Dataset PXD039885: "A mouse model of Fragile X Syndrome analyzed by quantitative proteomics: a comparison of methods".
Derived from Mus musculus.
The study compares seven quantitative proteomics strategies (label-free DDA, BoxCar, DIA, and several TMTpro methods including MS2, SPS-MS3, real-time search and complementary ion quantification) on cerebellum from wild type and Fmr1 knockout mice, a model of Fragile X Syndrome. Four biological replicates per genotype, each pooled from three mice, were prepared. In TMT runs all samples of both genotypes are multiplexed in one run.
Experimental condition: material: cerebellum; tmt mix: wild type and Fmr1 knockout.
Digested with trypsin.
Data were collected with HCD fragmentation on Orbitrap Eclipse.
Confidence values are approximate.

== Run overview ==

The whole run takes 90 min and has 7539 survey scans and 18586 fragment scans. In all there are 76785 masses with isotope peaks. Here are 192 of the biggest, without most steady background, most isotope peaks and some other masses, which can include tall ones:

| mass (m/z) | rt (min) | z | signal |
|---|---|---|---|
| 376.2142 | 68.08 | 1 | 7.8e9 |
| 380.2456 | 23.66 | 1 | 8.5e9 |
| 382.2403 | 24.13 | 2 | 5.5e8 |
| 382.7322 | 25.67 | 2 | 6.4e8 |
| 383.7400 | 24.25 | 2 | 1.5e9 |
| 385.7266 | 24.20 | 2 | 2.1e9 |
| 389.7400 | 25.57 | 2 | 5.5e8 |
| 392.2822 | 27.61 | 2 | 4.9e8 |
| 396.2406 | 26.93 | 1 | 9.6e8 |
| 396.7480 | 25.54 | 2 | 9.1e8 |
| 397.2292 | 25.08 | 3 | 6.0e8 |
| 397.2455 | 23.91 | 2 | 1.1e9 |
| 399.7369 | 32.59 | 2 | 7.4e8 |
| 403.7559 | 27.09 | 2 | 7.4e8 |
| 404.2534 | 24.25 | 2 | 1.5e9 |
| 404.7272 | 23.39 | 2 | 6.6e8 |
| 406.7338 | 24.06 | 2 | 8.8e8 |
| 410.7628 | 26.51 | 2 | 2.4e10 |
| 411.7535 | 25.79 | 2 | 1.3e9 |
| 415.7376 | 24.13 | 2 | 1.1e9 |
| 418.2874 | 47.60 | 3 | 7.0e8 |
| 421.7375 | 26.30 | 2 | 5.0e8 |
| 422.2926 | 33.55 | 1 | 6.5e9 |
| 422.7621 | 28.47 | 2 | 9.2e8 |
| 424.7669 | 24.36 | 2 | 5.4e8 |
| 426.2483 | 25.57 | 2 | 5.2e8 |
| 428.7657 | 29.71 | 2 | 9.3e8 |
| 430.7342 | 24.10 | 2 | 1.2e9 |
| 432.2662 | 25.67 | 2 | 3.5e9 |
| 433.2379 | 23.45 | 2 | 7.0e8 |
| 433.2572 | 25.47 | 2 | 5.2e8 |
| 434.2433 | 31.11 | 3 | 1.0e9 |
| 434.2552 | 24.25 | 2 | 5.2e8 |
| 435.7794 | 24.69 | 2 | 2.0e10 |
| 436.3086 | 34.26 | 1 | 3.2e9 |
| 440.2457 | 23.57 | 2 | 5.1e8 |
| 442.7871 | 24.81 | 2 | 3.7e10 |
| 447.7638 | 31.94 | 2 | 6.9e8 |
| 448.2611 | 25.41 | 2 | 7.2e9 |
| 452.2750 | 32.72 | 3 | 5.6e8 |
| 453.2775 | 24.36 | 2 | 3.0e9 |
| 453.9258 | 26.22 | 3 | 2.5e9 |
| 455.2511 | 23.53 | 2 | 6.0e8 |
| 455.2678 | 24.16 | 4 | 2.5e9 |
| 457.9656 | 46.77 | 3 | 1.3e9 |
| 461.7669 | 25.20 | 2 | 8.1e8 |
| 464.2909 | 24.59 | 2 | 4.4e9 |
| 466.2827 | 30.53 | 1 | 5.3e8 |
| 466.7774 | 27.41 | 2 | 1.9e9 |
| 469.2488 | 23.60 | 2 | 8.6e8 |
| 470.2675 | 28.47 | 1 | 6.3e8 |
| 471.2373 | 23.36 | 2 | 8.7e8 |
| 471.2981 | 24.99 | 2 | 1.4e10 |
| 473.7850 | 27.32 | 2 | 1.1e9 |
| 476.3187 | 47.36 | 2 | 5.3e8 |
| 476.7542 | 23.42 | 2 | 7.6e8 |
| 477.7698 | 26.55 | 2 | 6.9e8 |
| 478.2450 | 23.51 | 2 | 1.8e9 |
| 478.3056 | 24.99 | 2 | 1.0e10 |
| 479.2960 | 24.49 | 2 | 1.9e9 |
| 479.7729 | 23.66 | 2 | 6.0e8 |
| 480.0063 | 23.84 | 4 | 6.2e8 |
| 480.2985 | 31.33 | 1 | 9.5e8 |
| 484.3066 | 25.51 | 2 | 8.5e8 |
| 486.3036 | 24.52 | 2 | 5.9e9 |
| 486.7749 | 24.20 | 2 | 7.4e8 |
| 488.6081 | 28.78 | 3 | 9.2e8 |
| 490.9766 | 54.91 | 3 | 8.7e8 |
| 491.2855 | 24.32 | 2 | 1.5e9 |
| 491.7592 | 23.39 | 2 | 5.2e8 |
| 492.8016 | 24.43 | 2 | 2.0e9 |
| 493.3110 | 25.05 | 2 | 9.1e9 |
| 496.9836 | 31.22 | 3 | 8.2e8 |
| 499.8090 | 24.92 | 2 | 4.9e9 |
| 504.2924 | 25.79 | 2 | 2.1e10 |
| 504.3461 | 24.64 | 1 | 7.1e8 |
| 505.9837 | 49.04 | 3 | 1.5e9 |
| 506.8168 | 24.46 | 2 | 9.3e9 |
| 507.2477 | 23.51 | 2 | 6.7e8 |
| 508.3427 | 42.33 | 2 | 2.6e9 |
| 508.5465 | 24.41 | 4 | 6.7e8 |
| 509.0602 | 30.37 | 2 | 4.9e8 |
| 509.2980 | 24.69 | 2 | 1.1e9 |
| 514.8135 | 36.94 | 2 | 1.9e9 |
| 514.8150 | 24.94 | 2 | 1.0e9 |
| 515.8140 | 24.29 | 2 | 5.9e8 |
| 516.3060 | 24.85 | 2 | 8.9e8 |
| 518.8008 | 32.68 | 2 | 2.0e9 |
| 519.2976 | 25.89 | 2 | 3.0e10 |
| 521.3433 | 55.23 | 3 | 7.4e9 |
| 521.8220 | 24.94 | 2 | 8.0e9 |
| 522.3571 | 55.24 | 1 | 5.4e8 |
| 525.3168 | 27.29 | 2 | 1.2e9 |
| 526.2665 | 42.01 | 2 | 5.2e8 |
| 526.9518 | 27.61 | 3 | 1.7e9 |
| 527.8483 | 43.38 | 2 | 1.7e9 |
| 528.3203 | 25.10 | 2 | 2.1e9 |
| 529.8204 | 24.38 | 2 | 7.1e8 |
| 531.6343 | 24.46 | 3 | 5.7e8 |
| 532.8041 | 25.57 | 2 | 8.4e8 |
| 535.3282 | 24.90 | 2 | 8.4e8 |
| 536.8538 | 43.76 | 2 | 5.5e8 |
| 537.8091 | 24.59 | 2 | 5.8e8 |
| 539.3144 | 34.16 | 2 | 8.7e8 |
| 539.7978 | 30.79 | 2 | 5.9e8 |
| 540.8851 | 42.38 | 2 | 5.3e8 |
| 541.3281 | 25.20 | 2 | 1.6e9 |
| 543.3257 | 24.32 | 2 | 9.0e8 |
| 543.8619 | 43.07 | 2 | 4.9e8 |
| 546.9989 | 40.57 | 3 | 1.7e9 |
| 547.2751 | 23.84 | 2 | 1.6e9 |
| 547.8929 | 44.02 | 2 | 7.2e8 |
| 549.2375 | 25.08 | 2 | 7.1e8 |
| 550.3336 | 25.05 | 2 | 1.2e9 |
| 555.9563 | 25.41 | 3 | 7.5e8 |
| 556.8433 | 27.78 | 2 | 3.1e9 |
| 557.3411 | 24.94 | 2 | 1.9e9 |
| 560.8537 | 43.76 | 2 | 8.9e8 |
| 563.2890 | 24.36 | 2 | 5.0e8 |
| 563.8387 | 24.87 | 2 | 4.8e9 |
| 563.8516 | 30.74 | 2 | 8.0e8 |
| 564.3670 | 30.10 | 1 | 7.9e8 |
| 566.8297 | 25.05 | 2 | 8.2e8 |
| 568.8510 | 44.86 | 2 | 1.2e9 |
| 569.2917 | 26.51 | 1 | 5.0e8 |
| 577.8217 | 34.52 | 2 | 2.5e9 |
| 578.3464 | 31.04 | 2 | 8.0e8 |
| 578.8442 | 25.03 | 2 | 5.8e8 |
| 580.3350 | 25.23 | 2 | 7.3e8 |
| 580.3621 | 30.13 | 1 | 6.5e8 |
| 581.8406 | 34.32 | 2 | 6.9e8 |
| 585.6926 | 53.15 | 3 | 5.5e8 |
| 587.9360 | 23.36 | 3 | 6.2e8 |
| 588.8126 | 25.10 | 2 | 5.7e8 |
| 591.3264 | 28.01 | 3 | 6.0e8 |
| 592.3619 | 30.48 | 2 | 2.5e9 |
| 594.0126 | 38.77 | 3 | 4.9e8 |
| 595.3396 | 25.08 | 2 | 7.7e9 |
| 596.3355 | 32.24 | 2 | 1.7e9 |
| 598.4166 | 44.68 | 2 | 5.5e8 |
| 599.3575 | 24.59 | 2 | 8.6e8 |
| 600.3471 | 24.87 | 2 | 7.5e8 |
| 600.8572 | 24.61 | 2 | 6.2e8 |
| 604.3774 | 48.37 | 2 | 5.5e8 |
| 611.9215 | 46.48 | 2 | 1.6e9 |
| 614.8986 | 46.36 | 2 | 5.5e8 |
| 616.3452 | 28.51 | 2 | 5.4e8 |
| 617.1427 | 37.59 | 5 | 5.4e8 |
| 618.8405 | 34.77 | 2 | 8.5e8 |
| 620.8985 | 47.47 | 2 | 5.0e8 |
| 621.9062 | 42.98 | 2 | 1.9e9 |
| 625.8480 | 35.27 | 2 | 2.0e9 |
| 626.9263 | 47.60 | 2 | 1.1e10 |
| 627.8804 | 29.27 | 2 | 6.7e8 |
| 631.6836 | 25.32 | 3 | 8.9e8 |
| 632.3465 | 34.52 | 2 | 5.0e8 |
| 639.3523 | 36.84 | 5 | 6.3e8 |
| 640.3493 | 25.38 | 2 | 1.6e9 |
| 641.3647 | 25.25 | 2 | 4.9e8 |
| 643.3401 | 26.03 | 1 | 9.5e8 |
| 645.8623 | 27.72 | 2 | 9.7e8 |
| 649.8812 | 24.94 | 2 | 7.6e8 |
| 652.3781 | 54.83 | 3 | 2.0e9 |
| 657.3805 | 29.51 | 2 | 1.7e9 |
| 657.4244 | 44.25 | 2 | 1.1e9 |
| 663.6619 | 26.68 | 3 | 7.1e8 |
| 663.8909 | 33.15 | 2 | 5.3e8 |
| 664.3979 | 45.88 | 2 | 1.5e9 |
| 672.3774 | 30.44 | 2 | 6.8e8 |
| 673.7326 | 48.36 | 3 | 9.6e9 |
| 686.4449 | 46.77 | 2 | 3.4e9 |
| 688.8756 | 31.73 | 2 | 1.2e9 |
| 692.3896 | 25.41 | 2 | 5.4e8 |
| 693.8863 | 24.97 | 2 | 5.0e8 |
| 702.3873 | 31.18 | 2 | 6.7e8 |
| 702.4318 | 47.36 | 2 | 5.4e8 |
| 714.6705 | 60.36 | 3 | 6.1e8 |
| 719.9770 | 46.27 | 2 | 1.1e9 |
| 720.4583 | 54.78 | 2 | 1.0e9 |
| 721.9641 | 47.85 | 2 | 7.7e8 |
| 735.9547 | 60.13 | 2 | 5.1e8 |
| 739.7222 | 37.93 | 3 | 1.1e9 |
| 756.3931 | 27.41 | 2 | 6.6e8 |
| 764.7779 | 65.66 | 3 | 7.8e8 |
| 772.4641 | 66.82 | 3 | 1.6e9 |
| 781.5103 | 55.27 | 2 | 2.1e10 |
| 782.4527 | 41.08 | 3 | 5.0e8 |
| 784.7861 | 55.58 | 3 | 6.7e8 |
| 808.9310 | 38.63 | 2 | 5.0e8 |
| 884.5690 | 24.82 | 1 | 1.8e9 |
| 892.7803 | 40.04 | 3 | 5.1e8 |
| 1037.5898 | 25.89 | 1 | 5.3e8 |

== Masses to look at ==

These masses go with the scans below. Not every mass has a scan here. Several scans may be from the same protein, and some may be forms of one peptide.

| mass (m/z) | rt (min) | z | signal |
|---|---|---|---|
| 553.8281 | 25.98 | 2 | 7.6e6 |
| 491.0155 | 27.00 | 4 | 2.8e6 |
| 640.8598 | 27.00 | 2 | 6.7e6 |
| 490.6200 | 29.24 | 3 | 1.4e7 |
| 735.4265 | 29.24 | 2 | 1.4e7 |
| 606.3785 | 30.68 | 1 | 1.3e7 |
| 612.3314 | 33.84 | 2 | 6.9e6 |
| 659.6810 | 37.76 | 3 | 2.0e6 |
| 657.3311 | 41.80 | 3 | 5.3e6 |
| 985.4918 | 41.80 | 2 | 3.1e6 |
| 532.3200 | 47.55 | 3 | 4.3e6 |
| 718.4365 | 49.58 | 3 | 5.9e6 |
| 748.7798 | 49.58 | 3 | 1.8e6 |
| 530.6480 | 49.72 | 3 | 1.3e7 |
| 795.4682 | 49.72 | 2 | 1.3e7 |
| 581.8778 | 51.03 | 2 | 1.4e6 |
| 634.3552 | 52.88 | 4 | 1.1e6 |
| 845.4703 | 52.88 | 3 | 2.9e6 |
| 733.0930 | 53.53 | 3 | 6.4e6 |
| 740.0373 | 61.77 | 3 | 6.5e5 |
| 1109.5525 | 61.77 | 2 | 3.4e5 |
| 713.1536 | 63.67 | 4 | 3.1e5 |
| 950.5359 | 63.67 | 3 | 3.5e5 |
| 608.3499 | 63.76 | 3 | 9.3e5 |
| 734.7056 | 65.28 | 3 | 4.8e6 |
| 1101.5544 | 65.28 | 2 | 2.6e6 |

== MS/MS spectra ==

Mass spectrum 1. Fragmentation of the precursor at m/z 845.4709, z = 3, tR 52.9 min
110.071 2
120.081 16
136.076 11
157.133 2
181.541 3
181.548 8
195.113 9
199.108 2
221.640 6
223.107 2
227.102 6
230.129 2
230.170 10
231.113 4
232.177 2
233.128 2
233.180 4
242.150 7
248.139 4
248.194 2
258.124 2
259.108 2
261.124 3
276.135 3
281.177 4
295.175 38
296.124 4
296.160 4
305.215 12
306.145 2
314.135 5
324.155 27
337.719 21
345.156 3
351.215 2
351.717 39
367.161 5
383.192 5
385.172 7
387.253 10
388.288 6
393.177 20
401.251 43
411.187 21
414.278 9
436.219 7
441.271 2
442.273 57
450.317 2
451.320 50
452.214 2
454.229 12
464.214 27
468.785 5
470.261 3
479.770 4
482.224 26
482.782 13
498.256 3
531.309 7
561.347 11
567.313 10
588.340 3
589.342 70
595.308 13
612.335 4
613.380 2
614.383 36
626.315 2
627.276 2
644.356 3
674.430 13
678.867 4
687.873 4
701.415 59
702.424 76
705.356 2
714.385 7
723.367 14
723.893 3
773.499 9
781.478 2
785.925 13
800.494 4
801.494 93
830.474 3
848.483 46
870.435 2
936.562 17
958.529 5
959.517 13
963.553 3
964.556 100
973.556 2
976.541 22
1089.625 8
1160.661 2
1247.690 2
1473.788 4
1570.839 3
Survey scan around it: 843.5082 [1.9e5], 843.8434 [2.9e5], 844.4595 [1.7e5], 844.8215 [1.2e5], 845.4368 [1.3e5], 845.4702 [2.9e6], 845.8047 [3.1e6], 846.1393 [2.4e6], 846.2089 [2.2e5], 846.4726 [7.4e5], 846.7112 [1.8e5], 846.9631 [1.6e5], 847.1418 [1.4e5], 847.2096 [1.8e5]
Best candidate: (+304.21)-HFIVYPPESAIQFSYK(+304.21) (confidence 99%)
Fragment ions: 110.071: Imm-H | 120.081: Imm-F | 136.076: Imm-Y | 195.113: internal PP | 199.108: internal PE-CO | 221.640: b1++ | 227.102: internal PE | 233.128: internal YP-CO | 242.150: internal IQ | 248.139: internal QF-CO | 261.124: internal YP | 276.135: internal QF | 295.175: b2++ | 296.124: internal PES-H2O | 305.215: intact tag | 306.145: internal PPE-H2O | 314.135: internal PES | 324.155: internal PPE | 351.215: y3++ | 351.717: b3++ | 385.172: internal PESA | 401.251: b4++ | 411.187: internal PPES | 414.278: a1+ | 442.273: b1+ | 451.320: y1+ | 479.770: y5-H2O++ | 482.224: internal PPESA | 482.782: b5++ | 498.256: internal PESAI | 531.309: b6++ | 561.347: a2+ | 589.342: b2+ | 595.308: internal PPESAI | 614.383: y2+ | 626.315: internal PESAIQ | 644.356: b8++ | 674.430: a3+ | 678.867: b9-H2O++ | 687.873: b9++ | 701.415: y3+ | 702.424: b3+ | 714.385: b10-H2O++ | 773.499: a4+ | 785.925: y11++ | 801.494: b4+ | 830.474: y4-H2O+ | 848.483: y4+ | 936.562: a5+ | 958.529: y5-H2O+ | 959.517: y5-NH3+ | 964.556: b5+ | 976.541: y5+ | 1089.625: y6+ | 1160.661: y7+ | 1247.690: y8+ | 1473.788: y10+ | 1570.839: y11+

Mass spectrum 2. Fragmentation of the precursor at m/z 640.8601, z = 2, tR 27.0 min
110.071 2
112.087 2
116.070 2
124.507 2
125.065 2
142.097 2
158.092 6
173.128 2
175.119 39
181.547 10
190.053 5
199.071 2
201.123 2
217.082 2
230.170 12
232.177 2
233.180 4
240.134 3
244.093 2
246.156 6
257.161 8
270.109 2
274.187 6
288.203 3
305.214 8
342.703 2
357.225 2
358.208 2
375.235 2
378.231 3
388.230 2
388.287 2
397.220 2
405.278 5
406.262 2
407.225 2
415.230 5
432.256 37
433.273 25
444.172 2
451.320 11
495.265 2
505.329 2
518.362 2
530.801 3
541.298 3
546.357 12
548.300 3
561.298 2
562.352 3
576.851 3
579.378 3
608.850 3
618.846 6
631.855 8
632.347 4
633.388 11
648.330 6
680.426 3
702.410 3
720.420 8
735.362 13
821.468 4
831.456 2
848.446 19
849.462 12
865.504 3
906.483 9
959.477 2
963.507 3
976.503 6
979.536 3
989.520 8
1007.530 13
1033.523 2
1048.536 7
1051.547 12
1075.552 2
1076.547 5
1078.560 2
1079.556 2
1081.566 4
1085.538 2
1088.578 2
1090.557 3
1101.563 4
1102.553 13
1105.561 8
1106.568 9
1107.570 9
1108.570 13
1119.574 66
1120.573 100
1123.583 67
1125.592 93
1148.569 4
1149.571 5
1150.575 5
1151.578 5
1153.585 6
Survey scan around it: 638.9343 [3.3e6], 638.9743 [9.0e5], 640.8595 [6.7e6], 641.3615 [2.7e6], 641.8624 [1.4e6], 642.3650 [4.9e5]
Best candidate: (+304.21)-QLSSEGTVR (confidence 99%)
Fragment ions: 112.087: Imm-R-NH3 | 158.092: y1-NH3+ | 175.119: y1+ | 257.161: y2-NH3+ | 274.187: y2+ | 305.214: intact tag | 357.225: y3-H2O+ | 358.208: y3-NH3+ | 375.235: y3+ | 405.278: a1+ | 415.230: y4-NH3+ | 432.256: y4+ | 433.273: b1+ | 518.362: a2+ | 546.357: b2+ | 561.298: y5+ | 631.855: p-H2O++ | 632.347: p-NH3++ | 633.388: b3+ | 648.330: y6+ | 702.410: b4-H2O+ | 720.420: b4+ | 735.362: y7+ | 821.468: a5+ | 831.456: b5-H2O+ | 848.446: y8+ | 849.462: b5+ | 906.483: b6+ | 979.536: a7+ | 989.520: b7-H2O+ | 1007.530: b7+

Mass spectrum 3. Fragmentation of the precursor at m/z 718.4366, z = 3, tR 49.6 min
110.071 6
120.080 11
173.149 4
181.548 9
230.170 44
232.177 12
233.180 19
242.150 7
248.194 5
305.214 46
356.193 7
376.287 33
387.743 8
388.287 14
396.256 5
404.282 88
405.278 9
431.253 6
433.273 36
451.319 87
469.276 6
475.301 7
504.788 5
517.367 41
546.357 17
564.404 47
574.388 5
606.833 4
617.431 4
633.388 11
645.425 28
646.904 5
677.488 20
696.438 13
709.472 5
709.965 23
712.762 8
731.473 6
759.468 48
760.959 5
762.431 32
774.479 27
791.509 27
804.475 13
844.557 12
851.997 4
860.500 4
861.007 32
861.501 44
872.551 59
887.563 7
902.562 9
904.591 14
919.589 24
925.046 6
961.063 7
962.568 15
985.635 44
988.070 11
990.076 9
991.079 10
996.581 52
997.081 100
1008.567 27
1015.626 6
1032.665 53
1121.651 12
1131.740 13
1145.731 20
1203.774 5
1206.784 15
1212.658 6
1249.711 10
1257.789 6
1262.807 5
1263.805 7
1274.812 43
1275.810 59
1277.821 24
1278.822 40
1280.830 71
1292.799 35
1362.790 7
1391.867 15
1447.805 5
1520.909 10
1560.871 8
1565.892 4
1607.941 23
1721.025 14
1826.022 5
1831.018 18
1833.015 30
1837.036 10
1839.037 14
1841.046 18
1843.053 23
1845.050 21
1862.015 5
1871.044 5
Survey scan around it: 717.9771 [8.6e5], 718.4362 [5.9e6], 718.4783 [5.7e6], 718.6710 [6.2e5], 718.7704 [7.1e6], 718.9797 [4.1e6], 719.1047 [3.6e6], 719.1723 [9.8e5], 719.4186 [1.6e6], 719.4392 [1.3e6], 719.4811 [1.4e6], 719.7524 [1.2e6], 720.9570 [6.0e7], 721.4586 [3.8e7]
Best candidate: (+304.21)-QLSEVFIQLPSRK(+304.21) (confidence 99%)
Fragment ions: 120.080: Imm-F | 305.214: intact tag | 387.743: y4-NH3++ | 396.256: y4++ | 405.278: a1+ | 433.273: b1+ | 451.319: y1+ | 546.357: b2+ | 633.388: b3+ | 646.904: y8++ | 696.438: y9++ | 712.762: p-NH3+++ | 760.959: y10++ | 762.431: b4+ | 774.479: y4-NH3+ | 791.509: y4+ | 804.475: y11++ | 851.997: b12++ | 861.501: b5+ | 887.563: y5-NH3+ | 904.591: y5+ | 1008.567: b6+ | 1015.626: y6-NH3+ | 1121.651: b7+ | 1145.731: y7+ | 1249.711: b8+ | 1292.799: y8+ | 1362.790: b9+ | 1391.867: y9+ | 1520.909: y10+ | 1607.941: y11+ | 1721.025: y12+

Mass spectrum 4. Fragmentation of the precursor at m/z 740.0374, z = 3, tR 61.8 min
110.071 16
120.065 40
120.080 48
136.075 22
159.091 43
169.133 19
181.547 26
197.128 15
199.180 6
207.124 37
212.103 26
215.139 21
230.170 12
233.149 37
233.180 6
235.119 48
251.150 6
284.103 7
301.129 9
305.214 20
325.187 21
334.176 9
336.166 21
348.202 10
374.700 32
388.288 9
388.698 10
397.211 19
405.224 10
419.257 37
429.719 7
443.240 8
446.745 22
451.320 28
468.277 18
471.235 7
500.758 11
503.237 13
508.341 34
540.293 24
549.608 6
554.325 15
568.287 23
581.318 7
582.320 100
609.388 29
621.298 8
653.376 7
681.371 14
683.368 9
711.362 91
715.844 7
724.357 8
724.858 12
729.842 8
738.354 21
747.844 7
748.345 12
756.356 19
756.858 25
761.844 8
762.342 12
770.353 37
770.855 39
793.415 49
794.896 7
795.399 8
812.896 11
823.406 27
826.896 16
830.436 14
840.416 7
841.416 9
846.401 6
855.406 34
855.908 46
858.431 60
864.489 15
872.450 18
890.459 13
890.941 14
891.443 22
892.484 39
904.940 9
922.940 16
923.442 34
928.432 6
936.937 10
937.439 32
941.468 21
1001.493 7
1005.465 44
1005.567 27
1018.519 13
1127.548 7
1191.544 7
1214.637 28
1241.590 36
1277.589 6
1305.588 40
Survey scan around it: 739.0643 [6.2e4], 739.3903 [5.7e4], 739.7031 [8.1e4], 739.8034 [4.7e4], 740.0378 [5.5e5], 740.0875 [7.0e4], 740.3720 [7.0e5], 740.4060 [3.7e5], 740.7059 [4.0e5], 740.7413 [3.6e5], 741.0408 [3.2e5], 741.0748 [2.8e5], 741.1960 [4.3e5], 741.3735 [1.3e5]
Best candidate: (+304.21)-NYEFM(+15.99)WNPHLGYILT (confidence 99%)
Fragment ions: 110.071: Imm-H | 120.065: y1+ | 120.080: Imm-F | 136.075: Imm-Y | 159.091: Imm-W | 215.139: y2-H2O+ | 233.149: y2+ | 305.214: intact tag | 334.176: internal LGY | 348.202: internal PHL | 405.224: internal PHLG | 419.257: b1+ | 471.235: internal HLGY | 554.325: a2+ | 568.287: internal PHLGY | 582.320: b2+ | 681.371: internal PHLGYI | 683.368: a3+ | 711.362: b3+ | 761.844: b9-NH3++ | 762.342: b9-NH3++ isotope | 770.353: b9++ | 770.855: b9++ isotope | 826.896: b10++ | 830.436: a4+ | 840.416: b4-H2O+ | 846.401: b11-H2O++ | 855.406: b11++ | 855.908: b11++ isotope | 858.431: b4+ | 928.432: b12-NH3++ | 936.937: b12++ | 941.468: b5-CH4SO+ | 1005.465: b5+ | 1127.548: b6-CH4SO+ | 1191.544: b6+ | 1241.590: b7-CH4SO+ | 1277.589: a7+ | 1305.588: b7+

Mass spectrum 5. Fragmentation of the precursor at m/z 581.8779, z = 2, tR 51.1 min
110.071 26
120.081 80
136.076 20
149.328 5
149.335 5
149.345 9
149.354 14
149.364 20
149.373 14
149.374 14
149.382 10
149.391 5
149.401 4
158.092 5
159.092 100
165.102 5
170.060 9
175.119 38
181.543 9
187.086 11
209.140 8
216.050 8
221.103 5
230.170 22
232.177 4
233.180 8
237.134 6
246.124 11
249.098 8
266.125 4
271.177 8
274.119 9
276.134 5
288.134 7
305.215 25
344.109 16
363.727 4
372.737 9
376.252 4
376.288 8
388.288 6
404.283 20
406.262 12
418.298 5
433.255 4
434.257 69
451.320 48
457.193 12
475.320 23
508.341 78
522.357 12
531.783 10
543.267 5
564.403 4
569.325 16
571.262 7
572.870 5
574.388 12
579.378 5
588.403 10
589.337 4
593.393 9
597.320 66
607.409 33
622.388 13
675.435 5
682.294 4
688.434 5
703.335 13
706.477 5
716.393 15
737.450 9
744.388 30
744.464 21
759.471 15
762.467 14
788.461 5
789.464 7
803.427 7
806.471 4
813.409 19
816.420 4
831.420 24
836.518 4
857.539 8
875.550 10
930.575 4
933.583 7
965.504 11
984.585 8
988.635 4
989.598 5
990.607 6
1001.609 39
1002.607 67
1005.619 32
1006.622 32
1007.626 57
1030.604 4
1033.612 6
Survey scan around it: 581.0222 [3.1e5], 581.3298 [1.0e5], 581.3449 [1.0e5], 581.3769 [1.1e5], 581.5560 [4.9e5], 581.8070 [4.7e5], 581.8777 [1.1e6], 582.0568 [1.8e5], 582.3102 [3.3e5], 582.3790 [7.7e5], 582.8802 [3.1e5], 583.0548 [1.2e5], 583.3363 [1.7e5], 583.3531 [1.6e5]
Best candidate: (+304.21)-VALSSLLR (confidence 85%)
Fragment ions: 158.092: y1-NH3+ | 175.119: y1+ | 271.177: y2-NH3+ | 305.215: intact tag | 376.288: a1+ | 404.283: b1+ | 475.320: b2+ | 572.870: p-H2O++ | 588.403: b3+ | 675.435: b4+ | 688.434: y6+ | 759.471: y7+ | 762.467: b5+ | 857.539: b6-H2O+ | 875.550: b6+ | 988.635: b7+

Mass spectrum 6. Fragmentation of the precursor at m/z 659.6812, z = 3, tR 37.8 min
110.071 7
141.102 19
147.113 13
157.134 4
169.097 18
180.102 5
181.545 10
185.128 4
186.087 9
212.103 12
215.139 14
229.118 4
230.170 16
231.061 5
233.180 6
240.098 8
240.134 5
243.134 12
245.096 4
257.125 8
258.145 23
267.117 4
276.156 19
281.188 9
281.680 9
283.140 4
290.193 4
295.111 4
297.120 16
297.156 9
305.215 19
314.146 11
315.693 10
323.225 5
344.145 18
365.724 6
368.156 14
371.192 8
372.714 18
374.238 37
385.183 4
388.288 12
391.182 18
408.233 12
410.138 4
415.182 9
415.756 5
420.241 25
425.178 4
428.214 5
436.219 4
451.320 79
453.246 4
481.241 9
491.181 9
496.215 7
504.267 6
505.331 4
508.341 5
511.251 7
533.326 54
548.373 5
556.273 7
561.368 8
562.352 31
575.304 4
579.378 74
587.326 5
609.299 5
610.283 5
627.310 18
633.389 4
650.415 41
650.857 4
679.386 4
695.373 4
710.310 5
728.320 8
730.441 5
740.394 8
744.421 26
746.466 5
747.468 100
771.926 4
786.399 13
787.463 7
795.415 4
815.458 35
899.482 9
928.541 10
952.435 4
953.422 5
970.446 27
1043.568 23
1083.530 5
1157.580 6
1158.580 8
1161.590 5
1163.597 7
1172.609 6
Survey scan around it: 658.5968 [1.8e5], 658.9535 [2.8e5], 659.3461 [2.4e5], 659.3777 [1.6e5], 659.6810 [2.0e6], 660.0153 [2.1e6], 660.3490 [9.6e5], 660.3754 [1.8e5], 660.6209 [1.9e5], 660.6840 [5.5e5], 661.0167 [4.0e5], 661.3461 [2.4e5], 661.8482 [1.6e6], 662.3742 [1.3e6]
Best candidate: LEQGQAIDDLM(+15.99)PAQK(+304.21) (confidence 99%)
Fragment ions: 141.102: internal PA-CO | 157.134: internal AI-CO | 169.097: internal PA | 185.128: internal AI | 186.087: internal QG | 215.139: a2+ | 229.118: internal ID | 231.061: internal DD | 243.134: b2+ | 245.096: internal M(+15.99)P | 257.125: internal GQA | 281.680: y2-NH3++ | 290.193: y2++ | 297.156: internal PAQ | 305.215: intact tag | 314.146: internal QGQ | 344.145: internal IDD | 365.724: y4-NH3++ | 371.192: b3+ | 374.238: y4++ | 385.183: internal QGQA | 415.182: internal AIDD | 428.214: b4+ | 451.320: y1+ | 491.181: internal DDLM(+15.99) | 556.273: b5+ | 561.368: y2-H2O+ | 562.352: y2-NH3+ | 579.378: y2+ | 609.299: b6-H2O+ | 610.283: b6-NH3+ | 627.310: b6+ | 633.389: y3-NH3+ | 650.415: y3+ | 730.441: y4-NH3+ | 740.394: b7+ | 747.468: y4+ | 795.415: y12-NH3++ | 952.435: b9-H2O+ | 953.422: b9-NH3+ | 970.446: b9+ | 1083.530: b10+

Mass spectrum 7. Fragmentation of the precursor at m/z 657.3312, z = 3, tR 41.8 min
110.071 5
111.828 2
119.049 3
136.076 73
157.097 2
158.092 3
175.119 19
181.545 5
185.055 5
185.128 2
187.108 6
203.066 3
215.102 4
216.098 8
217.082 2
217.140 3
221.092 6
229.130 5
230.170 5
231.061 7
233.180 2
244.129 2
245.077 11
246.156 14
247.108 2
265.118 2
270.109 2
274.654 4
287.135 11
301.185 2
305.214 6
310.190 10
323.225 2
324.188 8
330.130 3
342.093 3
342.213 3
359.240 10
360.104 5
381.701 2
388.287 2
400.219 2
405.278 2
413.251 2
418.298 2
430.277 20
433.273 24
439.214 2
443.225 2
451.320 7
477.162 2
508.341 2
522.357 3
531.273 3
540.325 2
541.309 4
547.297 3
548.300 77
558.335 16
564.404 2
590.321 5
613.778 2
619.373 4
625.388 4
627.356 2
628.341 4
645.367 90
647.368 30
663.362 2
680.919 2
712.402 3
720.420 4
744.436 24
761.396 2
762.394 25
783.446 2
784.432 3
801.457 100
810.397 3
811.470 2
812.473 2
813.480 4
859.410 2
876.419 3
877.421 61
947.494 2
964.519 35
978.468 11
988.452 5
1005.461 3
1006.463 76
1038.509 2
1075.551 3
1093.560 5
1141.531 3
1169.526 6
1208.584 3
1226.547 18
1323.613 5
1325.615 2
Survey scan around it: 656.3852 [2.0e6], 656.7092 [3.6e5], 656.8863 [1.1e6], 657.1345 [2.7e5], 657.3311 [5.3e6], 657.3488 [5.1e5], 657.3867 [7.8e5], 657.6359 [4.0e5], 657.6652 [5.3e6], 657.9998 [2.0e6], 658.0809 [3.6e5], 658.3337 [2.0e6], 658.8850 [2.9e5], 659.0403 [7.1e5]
Best candidate: (+304.21)-QDVDDEYGVSQALAR (confidence 99%)
Fragment ions: 136.076: Imm-Y | 157.097: internal GV | 158.092: y1-NH3+ | 175.119: y1+ | 185.128: internal AL | 187.108: internal VS | 203.066: internal DD-CO | 215.102: internal DV | 216.098: internal SQ | 217.082: internal DE-CO | 221.092: internal YG | 229.130: y2-NH3+ | 231.061: internal DD | 244.129: internal GVS | 245.077: internal DE | 246.156: y2+ | 287.135: internal SQA | 305.214: intact tag | 330.130: internal DVD | 342.093: internal DDE-H2O | 342.213: y3-NH3+ | 359.240: y3+ | 360.104: internal DDE | 400.219: internal SQAL | 405.278: a1+ | 413.251: y4-NH3+ | 430.277: y4+ | 433.273: b1+ | 531.273: b2-NH3+ | 541.309: y5-NH3+ | 548.300: b2+ | 558.335: y5+ | 619.373: a3+ | 627.356: y6-H2O+ | 628.341: y6-NH3+ | 645.367: y6+ | 647.368: b3+ | 744.436: y7+ | 762.394: b4+ | 783.446: y8-H2O+ | 784.432: y8-NH3+ | 801.457: y8+ | 859.410: b5-H2O+ | 877.421: b5+ | 947.494: y9-NH3+ | 964.519: y9+ | 978.468: a6+ | 988.452: b6-H2O+ | 1006.463: b6+ | 1075.551: y10-H2O+ | 1093.560: y10+ | 1141.531: a7+ | 1169.526: b7+ | 1208.584: y11+ | 1226.547: b8+ | 1323.613: y12+ | 1325.615: b9+

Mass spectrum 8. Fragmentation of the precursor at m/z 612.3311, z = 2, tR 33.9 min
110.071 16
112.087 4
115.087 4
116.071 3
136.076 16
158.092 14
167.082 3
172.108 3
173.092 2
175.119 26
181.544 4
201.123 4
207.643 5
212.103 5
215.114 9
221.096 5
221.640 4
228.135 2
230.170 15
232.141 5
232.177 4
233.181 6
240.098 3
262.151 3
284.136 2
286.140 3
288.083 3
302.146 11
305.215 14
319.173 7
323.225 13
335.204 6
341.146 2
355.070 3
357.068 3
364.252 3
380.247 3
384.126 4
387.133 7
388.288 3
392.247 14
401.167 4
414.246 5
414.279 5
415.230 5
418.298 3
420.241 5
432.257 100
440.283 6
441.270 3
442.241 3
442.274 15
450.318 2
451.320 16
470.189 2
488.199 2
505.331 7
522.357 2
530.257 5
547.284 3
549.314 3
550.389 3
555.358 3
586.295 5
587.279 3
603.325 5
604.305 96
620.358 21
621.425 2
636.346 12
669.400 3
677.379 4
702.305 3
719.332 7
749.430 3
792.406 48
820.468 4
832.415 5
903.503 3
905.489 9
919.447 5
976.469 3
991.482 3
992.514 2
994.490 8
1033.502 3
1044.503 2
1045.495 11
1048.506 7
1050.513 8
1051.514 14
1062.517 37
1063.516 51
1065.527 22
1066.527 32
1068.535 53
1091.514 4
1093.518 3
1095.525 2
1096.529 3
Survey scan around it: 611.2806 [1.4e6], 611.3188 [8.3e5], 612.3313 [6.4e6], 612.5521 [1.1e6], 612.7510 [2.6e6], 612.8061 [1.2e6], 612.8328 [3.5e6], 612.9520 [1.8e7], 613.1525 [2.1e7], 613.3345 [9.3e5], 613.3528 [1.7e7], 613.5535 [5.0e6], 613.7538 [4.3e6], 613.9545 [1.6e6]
Best candidate: (+304.21)-SLDGDLSGR (confidence 99%)
Fragment ions: 112.087: Imm-R-NH3 | 158.092: y1-NH3+ | 175.119: y1+ | 201.123: internal LS | 215.114: y2-NH3+ | 232.141: y2+ | 286.140: internal LDG | 288.083: internal DGD | 302.146: y3-NH3+ | 305.215: intact tag | 319.173: y3+ | 364.252: a1+ | 392.247: b1+ | 401.167: internal LDGD | 414.246: y4-H2O+ | 415.230: y4-NH3+ | 432.257: y4+ | 505.331: b2+ | 530.257: y5-NH3+ | 547.284: y5+ | 586.295: y6-H2O+ | 587.279: y6-NH3+ | 603.325: p-H2O++ | 604.305: y6+ | 620.358: b3+ | 677.379: b4+ | 702.305: y7-NH3+ | 719.332: y7+ | 792.406: b5+ | 832.415: y8+ | 905.489: b6+ | 992.514: b7+

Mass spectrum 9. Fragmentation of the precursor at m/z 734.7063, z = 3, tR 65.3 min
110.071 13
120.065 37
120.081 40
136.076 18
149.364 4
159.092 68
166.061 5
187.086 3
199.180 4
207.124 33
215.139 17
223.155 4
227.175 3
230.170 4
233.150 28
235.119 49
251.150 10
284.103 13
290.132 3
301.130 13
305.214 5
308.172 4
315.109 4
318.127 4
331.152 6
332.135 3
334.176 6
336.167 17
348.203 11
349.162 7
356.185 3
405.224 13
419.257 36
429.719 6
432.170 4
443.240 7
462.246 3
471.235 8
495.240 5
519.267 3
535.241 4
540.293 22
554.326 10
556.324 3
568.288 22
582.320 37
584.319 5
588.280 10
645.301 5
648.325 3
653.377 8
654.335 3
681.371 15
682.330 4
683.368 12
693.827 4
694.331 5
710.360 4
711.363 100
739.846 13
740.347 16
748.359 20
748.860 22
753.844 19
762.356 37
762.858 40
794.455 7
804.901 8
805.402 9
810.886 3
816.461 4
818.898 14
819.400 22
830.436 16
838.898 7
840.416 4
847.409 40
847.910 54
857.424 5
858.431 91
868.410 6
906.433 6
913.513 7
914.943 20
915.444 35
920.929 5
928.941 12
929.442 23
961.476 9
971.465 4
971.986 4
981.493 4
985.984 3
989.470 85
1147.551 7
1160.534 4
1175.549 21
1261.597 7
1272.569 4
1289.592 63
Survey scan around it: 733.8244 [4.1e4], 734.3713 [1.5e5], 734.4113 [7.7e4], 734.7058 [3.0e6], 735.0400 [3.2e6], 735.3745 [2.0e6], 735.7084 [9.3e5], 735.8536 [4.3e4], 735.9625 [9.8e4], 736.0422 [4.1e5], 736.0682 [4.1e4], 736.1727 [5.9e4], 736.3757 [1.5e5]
Compared with scan 4, the neutral mass is about 15.99 Da lighter. The peaks in common include scan 4's b1+, b2+, b3+, b4+, y1+ and y2+. Moved by the same mass, divided by the ion's charge: scan 4's b5+ to 989.470, b6+ to 1175.549, b7+ to 1289.592, b9++ to 762.356, b10++ to 818.898.
Best candidate: (+304.21)-NYEFMWNPHLGYILT (confidence 99%)
Fragment ions: 110.071: Imm-H | 120.065: y1+ | 120.081: Imm-F | 136.076: Imm-Y | 159.092: Imm-W | 199.180: internal IL-CO | 207.124: internal PH-CO | 215.139: y2-H2O+ | 223.155: internal HL-CO | 227.175: internal IL | 233.150: y2+ | 235.119: internal PH | 251.150: internal HL | 290.132: internal MW-CO | 301.130: internal WN | 305.214: intact tag | 308.172: internal HLG | 318.127: internal MW | 334.176: internal LGY | 348.203: internal PHL | 349.162: internal NPH | 405.224: internal PHLG | 419.257: b1+ | 432.170: internal MWN | 462.246: internal NPHL | 471.235: internal HLGY | 535.241: internal WNPH | 554.326: a2+ | 568.288: internal PHLGY | 582.320: b2+ | 681.371: internal PHLGYI | 683.368: a3+ | 694.331: b3-NH3+ | 711.363: b3+ | 753.844: b9-NH3++ | 762.356: b9++ | 762.858: b9++ isotope | 816.461: y7+ | 818.898: b10++ | 819.400: b10++ isotope | 830.436: a4+ | 838.898: b11-NH3++ | 840.416: b4-H2O+ | 847.409: b11++ | 847.910: b11++ isotope | 858.431: b4+ | 913.513: y8+ | 928.941: b12++ | 929.442: b12++ isotope | 961.476: a5+ | 971.465: b5-H2O+ | 989.470: b5+ | 1147.551: a6+ | 1175.549: b6+ | 1261.597: a7+ | 1272.569: b7-NH3+ | 1289.592: b7+

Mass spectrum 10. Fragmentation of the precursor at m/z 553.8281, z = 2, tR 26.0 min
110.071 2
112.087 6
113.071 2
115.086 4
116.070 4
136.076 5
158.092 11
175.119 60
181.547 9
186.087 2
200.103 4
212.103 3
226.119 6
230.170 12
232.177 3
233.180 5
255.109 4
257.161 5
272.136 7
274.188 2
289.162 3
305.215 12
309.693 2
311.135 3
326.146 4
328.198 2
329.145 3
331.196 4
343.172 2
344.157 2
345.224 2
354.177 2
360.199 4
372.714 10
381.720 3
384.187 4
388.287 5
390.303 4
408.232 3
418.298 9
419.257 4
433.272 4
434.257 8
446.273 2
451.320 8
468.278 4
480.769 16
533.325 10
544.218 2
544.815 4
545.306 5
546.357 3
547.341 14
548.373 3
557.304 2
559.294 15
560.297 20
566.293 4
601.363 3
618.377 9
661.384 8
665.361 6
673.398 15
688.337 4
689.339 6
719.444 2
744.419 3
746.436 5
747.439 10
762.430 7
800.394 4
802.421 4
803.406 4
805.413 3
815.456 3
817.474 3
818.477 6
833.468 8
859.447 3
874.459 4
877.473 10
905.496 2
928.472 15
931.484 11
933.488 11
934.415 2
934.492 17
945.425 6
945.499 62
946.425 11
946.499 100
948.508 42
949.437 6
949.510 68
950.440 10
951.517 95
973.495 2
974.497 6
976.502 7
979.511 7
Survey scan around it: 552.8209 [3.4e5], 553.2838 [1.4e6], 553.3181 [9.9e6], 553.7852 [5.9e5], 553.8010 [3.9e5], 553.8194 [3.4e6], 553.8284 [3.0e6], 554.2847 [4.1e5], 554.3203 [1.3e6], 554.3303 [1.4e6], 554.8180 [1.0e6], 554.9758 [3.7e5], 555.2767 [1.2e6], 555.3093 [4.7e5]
Best candidate: (+304.21)-EVQTAVR (confidence 99%)
Fragment ions: 112.087: Imm-R-NH3 | 158.092: y1-NH3+ | 175.119: y1+ | 257.161: y2-NH3+ | 274.188: y2+ | 305.215: intact tag | 328.198: y3-NH3+ | 345.224: y3+ | 434.257: b1+ | 446.273: y4+ | 533.325: b2+ | 557.304: y5-NH3+ | 661.384: b3+ | 673.398: y6+ | 744.419: b4-H2O+ | 762.430: b4+ | 815.456: b5-H2O+ | 833.468: b5+
Looks chimeric with: (+304.21)-LEAQANR, charge 2, m/z 553.32; its peaks: 289.162: y2+ | 360.199: y3+ | 547.341: b2+ | 559.294: y5+ | 618.377: b3+ | 688.337: y6+ | 746.436: b4+ | 817.474: b5+

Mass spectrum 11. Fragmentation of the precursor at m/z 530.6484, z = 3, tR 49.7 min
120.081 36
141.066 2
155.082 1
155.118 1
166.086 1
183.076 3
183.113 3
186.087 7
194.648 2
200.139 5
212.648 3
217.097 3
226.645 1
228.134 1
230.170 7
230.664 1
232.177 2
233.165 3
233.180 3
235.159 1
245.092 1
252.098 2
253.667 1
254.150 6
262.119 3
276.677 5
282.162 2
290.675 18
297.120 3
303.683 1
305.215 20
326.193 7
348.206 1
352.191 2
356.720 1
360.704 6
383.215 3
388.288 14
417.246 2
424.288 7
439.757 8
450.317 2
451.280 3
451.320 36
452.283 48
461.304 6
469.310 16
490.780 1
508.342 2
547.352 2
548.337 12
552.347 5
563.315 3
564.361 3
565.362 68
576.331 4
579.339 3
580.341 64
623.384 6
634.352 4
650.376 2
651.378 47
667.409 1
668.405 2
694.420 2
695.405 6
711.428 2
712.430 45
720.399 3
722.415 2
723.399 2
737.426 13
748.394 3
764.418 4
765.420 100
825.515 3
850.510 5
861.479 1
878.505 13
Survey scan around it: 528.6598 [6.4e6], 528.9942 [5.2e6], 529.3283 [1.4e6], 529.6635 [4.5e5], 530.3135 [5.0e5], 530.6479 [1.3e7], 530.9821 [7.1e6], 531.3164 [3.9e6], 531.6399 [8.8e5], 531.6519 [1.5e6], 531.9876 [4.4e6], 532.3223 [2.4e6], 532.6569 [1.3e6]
Best candidate: (+304.21)-FQANIFNK(+304.21) (confidence 99%)
Fragment ions: 120.081: Imm-F | 186.087: internal AN | 200.139: internal NI-CO | 228.134: internal NI | 262.119: internal FN | 305.215: intact tag | 348.206: y3-NH3++ | 356.720: y3++ | 424.288: a1+ | 451.320: y1+ | 452.283: b1+ | 547.352: y2-H2O+ | 548.337: y2-NH3+ | 552.347: a2+ | 563.315: b2-NH3+ | 565.362: y2+ | 580.341: b2+ | 623.384: a3+ | 634.352: b3-NH3+ | 651.378: b3+ | 694.420: y3-H2O+ | 695.405: y3-NH3+ | 712.430: y3+ | 737.426: a4+ | 748.394: b4-NH3+ | 765.420: b4+ | 825.515: y4+ | 850.510: a5+ | 861.479: b5-NH3+ | 878.505: b5+

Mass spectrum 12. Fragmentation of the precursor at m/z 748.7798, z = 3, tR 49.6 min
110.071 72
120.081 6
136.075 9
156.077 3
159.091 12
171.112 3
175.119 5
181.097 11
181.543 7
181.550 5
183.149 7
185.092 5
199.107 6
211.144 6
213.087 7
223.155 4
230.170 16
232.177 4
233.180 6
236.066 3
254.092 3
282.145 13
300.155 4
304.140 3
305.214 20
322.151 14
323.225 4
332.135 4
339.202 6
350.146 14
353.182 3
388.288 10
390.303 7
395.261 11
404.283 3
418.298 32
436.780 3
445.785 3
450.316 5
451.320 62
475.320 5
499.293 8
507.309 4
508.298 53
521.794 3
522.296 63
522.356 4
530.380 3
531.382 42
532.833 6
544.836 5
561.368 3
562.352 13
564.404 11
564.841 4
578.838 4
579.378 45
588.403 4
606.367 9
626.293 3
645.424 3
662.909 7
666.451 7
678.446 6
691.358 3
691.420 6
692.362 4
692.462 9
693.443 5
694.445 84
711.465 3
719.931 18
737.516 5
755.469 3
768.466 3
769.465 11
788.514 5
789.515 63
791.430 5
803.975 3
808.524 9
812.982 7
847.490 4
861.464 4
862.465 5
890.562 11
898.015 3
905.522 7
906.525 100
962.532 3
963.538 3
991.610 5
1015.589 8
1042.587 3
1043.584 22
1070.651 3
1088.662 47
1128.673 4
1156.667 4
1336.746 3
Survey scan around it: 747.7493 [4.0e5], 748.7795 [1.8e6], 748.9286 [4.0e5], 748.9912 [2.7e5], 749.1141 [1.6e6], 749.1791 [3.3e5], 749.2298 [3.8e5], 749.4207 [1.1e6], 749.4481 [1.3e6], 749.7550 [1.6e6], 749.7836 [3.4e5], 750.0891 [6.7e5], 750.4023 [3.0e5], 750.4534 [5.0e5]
Best candidate: (+304.21)-LLYPDHIPTTPLQK(+304.21) (confidence 99%)
Fragment ions: 110.071: Imm-H | 136.075: Imm-Y | 171.112: internal PT-CO | 181.097: internal PT-H2O | 183.149: internal IP-CO | 185.092: internal PD-CO | 199.107: internal PT | 211.144: internal IP | 213.087: internal PD | 282.145: internal PTT-H2O | 300.155: internal PTT | 305.214: intact tag | 339.202: internal PLQ | 350.146: internal PDH | 390.303: a1+ | 395.261: y4++ | 418.298: b1+ | 436.780: y5-H2O++ | 445.785: y5++ | 451.320: y1+ | 522.296: b6++ | 531.382: b2+ | 544.836: y7++ | 561.368: y2-H2O+ | 562.352: y2-NH3+ | 578.838: b7++ | 579.378: y2+ | 666.451: a3+ | 692.462: y3+ | 694.445: b3+ | 789.515: y4+ | 890.562: y5+ | 906.525: b5+ | 991.610: y6+ | 1015.589: a6+ | 1043.584: b6+ | 1070.651: y7-H2O+ | 1088.662: y7+ | 1128.673: a7+ | 1156.667: b7+ | 1336.746: b9-H2O+

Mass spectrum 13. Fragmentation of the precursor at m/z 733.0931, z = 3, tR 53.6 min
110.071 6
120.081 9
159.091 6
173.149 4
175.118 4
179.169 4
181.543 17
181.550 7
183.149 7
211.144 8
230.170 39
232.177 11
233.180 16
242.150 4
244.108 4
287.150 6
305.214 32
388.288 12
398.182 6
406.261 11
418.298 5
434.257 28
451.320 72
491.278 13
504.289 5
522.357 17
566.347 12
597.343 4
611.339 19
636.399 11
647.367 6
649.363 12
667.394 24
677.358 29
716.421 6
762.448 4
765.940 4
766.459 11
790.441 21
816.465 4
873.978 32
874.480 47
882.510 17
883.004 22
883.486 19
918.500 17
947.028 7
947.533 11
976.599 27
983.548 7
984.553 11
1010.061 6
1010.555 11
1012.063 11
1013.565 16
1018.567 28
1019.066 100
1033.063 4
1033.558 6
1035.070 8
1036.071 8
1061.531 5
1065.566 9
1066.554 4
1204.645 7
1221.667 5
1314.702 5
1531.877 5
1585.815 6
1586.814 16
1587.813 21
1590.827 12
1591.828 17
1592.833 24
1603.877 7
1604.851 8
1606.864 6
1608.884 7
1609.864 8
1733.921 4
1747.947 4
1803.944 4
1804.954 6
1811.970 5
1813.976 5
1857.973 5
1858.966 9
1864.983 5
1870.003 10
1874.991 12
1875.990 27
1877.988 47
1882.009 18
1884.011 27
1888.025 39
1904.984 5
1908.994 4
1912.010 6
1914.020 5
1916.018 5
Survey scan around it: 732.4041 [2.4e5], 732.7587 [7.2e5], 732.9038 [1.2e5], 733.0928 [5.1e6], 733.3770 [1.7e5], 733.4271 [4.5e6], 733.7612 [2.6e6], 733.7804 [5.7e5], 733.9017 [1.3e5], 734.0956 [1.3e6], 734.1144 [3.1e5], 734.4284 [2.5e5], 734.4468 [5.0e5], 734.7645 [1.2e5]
Best candidate: (+304.21)-EGWLQFRPLVTDK(+304.21) (confidence 99%)
Fragment ions: 120.081: Imm-F | 159.091: Imm-W | 305.214: intact tag | 406.261: a1+ | 434.257: b1+ | 451.320: y1+ | 491.278: b2+ | 566.347: y2+ | 611.339: b7++ | 649.363: a3+ | 667.394: y3+ | 677.358: b3+ | 762.448: a4+ | 765.940: b10++ | 766.459: y4+ | 790.441: b4+ | 816.465: b11++ | 873.978: b12++ | 874.480: b12++ isotope | 882.510: y12++ | 883.004: y12++ isotope | 918.500: b5+ | 976.599: y6+ | 1065.566: b6+ | 1204.645: b7-NH3+ | 1221.667: b7+

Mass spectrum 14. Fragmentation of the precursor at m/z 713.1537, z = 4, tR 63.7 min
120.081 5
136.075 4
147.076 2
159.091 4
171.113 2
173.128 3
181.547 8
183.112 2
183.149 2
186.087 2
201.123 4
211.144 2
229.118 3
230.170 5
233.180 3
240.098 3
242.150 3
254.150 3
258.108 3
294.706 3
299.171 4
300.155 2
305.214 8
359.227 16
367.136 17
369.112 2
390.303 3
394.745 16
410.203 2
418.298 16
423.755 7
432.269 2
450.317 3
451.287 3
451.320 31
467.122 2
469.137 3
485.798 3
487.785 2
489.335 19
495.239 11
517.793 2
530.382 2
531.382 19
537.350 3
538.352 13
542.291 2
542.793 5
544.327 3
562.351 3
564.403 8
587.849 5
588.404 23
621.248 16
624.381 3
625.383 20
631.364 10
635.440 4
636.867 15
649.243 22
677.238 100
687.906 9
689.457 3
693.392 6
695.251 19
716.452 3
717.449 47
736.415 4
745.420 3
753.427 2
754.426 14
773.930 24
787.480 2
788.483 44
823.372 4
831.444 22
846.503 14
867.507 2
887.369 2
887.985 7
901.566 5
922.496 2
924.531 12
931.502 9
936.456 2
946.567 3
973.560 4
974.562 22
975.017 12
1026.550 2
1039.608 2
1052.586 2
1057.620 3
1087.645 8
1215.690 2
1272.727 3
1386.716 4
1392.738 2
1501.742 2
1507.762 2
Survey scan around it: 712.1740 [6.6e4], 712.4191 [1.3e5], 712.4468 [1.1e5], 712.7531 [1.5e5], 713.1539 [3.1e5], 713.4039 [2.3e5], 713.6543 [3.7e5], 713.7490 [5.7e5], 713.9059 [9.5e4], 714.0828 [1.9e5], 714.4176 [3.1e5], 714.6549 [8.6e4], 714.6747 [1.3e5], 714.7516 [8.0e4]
Best candidate: (+304.21)-LAVEALSSLDGDLSGRYYALK(+304.21) (confidence 99%)
Fragment ions: 136.075: Imm-Y | 300.155: internal AVE | 305.214: intact tag | 390.303: a1+ | 418.298: b1+ | 451.320: y1+ | 489.335: b2+ | 564.403: y2+ | 587.849: y7++ | 588.404: b3+ | 631.364: y8++ | 635.440: y3+ | 687.906: y9++ | 717.449: b4+ | 736.415: y10-H2O++ | 745.420: y10++ | 773.930: y11++ | 788.483: b5+ | 831.444: y12++ | 887.985: y13++ | 901.566: b6+ | 922.496: y14-H2O++ | 931.502: y14++ | 975.017: y15++ | 1026.550: b17++ | 1057.620: b8-H2O+

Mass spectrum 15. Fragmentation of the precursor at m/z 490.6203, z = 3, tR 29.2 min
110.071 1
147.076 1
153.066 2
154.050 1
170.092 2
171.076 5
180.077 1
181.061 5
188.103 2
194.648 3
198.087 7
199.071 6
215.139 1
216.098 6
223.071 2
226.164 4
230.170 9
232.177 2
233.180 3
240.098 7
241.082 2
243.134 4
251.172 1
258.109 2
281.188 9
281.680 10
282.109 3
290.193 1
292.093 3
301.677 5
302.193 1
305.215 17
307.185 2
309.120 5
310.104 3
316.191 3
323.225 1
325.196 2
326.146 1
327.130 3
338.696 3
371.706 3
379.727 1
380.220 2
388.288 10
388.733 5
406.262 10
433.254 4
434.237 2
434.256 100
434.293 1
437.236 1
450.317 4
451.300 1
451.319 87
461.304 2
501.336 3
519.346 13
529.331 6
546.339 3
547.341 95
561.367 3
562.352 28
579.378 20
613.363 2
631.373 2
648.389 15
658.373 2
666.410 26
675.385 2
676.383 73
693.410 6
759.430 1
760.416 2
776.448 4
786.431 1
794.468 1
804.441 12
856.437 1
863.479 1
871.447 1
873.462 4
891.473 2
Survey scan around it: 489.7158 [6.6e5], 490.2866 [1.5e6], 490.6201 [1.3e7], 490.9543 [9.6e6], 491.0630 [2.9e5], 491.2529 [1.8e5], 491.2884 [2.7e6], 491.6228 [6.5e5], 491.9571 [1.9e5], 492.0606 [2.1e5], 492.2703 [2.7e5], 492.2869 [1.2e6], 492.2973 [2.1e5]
Best candidate: (+304.21)-ELEQSQK(+304.21) (confidence 99%)
Fragment ions: 188.103: internal QS-CO | 198.087: internal QS-H2O | 215.139: internal LE-CO | 216.098: internal QS | 226.164: y1++ | 240.098: internal EQ-H2O | 243.134: internal LE | 258.109: internal EQ | 281.680: y2-NH3++ | 290.193: y2++ | 305.215: intact tag | 325.196: y3-NH3++ | 388.733: y4-H2O++ | 406.262: a1+ | 434.256: b1+ | 434.293: y1-NH3+ | 451.319: y1+ | 519.346: a2+ | 529.331: b2-H2O+ | 547.341: b2+ | 561.367: y2-H2O+ | 562.352: y2-NH3+ | 579.378: y2+ | 648.389: a3+ | 658.373: b3-H2O+ | 666.410: y3+ | 676.383: b3+ | 776.448: a4+ | 786.431: b4-H2O+ | 794.468: y4+ | 804.441: b4+ | 863.479: a5+ | 873.462: b5-H2O+ | 891.473: b5+

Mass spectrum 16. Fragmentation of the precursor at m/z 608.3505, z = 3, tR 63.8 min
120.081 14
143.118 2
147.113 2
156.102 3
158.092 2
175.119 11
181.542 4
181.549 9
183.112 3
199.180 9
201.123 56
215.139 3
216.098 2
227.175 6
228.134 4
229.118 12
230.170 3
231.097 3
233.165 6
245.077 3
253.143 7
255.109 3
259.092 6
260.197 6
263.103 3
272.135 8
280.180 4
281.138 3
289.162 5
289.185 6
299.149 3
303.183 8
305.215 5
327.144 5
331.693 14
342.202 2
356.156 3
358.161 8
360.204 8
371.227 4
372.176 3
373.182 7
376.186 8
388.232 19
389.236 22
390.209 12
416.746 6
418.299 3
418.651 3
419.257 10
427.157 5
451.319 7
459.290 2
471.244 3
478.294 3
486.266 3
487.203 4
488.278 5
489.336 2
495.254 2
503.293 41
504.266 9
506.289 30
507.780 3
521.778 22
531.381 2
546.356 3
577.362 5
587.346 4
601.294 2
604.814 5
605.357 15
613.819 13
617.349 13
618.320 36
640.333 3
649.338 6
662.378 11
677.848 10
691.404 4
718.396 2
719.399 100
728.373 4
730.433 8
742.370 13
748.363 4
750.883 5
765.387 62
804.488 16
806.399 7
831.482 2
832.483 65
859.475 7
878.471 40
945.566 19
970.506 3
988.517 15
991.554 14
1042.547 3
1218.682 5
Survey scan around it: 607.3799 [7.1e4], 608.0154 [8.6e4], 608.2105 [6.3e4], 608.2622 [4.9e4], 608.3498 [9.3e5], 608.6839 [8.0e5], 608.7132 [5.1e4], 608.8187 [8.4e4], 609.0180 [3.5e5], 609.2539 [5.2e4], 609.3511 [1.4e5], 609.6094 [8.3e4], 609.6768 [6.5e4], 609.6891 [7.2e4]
Best candidate: (+304.21)-NSVGGLLLFDITNR (confidence 99%)
Fragment ions: 120.081: Imm-F | 158.092: y1-NH3+ | 175.119: y1+ | 199.180: internal LL-CO | 201.123: internal DI-CO | 215.139: internal IT | 216.098: internal TN | 227.175: internal LL | 228.134: internal GGL | 229.118: internal DI | 263.103: internal FD | 272.135: y2-NH3+ | 289.162: y2+ | 305.215: intact tag | 373.182: y3-NH3+ | 376.186: internal LFD | 390.209: y3+ | 419.257: b1+ | 478.294: a2+ | 486.266: y4-NH3+ | 488.278: b2-H2O+ | 503.293: y4+ | 506.289: b2+ | 577.362: a3+ | 587.346: b3-H2O+ | 601.294: y5-NH3+ | 605.357: b3+ | 618.320: y5+ | 662.378: b4+ | 691.404: a5+ | 719.399: b5+ | 748.363: y6-NH3+ | 765.387: y6+ | 804.488: a6+ | 832.483: b6+ | 878.471: y7+ | 945.566: b7+ | 991.554: y8+ | 1218.682: y11+

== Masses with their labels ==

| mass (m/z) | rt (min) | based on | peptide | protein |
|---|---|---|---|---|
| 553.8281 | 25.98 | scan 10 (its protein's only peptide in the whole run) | (+304.21)-EVQTAVR | H2bu2 (or a close relative) (rests on one peptide) |
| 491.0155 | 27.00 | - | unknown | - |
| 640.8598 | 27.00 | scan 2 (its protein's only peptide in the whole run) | (+304.21)-QLSSEGTVR | Mkrn2 (rests on one peptide) |
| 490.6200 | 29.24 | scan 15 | (+304.21)-ELEQSQK(+304.21) | Mprip |
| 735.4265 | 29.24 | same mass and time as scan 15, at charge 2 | (+304.21)-ELEQSQK(+304.21) | Mprip |
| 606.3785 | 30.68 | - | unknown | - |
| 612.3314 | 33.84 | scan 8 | (+304.21)-SLDGDLSGR | Ckb |
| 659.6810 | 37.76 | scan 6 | LEQGQAIDDLM(+15.99)PAQK(+304.21) | Ckb |
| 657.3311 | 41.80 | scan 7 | (+304.21)-QDVDDEYGVSQALAR | Smarca4 |
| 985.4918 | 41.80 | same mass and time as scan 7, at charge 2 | (+304.21)-QDVDDEYGVSQALAR | Smarca4 |
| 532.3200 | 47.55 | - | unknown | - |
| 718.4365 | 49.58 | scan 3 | (+304.21)-QLSEVFIQLPSRK(+304.21) | Smarca4 (or a close relative) |
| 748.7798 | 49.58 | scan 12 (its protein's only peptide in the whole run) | (+304.21)-LLYPDHIPTTPLQK(+304.21) | Coq4 (rests on one peptide) |
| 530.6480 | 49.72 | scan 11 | (+304.21)-FQANIFNK(+304.21) | Mprip |
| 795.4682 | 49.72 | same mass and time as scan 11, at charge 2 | (+304.21)-FQANIFNK(+304.21) | Mprip |
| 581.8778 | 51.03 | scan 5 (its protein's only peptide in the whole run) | (+304.21)-VALSSLLR | Xxylt1 (rests on one peptide) |
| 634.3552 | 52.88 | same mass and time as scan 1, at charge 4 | (+304.21)-HFIVYPPESAIQFSYK(+304.21) | Arhgap21 |
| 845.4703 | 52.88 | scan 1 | (+304.21)-HFIVYPPESAIQFSYK(+304.21) | Arhgap21 |
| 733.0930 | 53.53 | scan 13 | (+304.21)-EGWLQFRPLVTDK(+304.21) | Arhgap21 |
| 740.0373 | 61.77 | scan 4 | (+304.21)-NYEFM(+15.99)WNPHLGYILT | Ckb |
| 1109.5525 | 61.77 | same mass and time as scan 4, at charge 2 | (+304.21)-NYEFM(+15.99)WNPHLGYILT | Ckb |
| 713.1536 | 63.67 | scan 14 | (+304.21)-LAVEALSSLDGDLSGRYYALK(+304.21) | Ckb |
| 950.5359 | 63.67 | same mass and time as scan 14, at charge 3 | (+304.21)-LAVEALSSLDGDLSGRYYALK(+304.21) | Ckb |
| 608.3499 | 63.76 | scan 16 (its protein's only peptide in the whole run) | (+304.21)-NSVGGLLLFDITNR | Rab39b (rests on one peptide) |
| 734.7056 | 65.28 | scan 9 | (+304.21)-NYEFMWNPHLGYILT | Ckb |
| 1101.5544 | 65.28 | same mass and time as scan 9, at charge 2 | (+304.21)-NYEFMWNPHLGYILT | Ckb |

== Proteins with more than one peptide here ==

- Scans 1 and 13: 2 peptides of Rho GTPase-activating protein 21 (Arhgap21, Q6DFV3). These scans cover residues 72-87 and 929-941 of its 1945 residues.
- Scans 3 and 7: 2 peptides of SWI/SNF-related matrix-associated actin-dependent regulator of chromatin subfamily A member 4 (Smarca4, Q3TKT4). These scans cover residues 712-726 and 1446-1458 of its 1613 residues. 1 of the peptides could also come from a close relative.
- Scans 4, 6, 8, 9 and 14: 4 peptides of Creatine kinase B-type (Ckb, Q04447). These scans cover residues 157-177, 268-282 and 367-381 of its 381 residues.
- Scans 11 and 15: 2 peptides of Myosin phosphatase Rho-interacting protein (Mprip, Q5SWZ5). These scans cover residues 12-19 and 645-651 of its 2269 residues.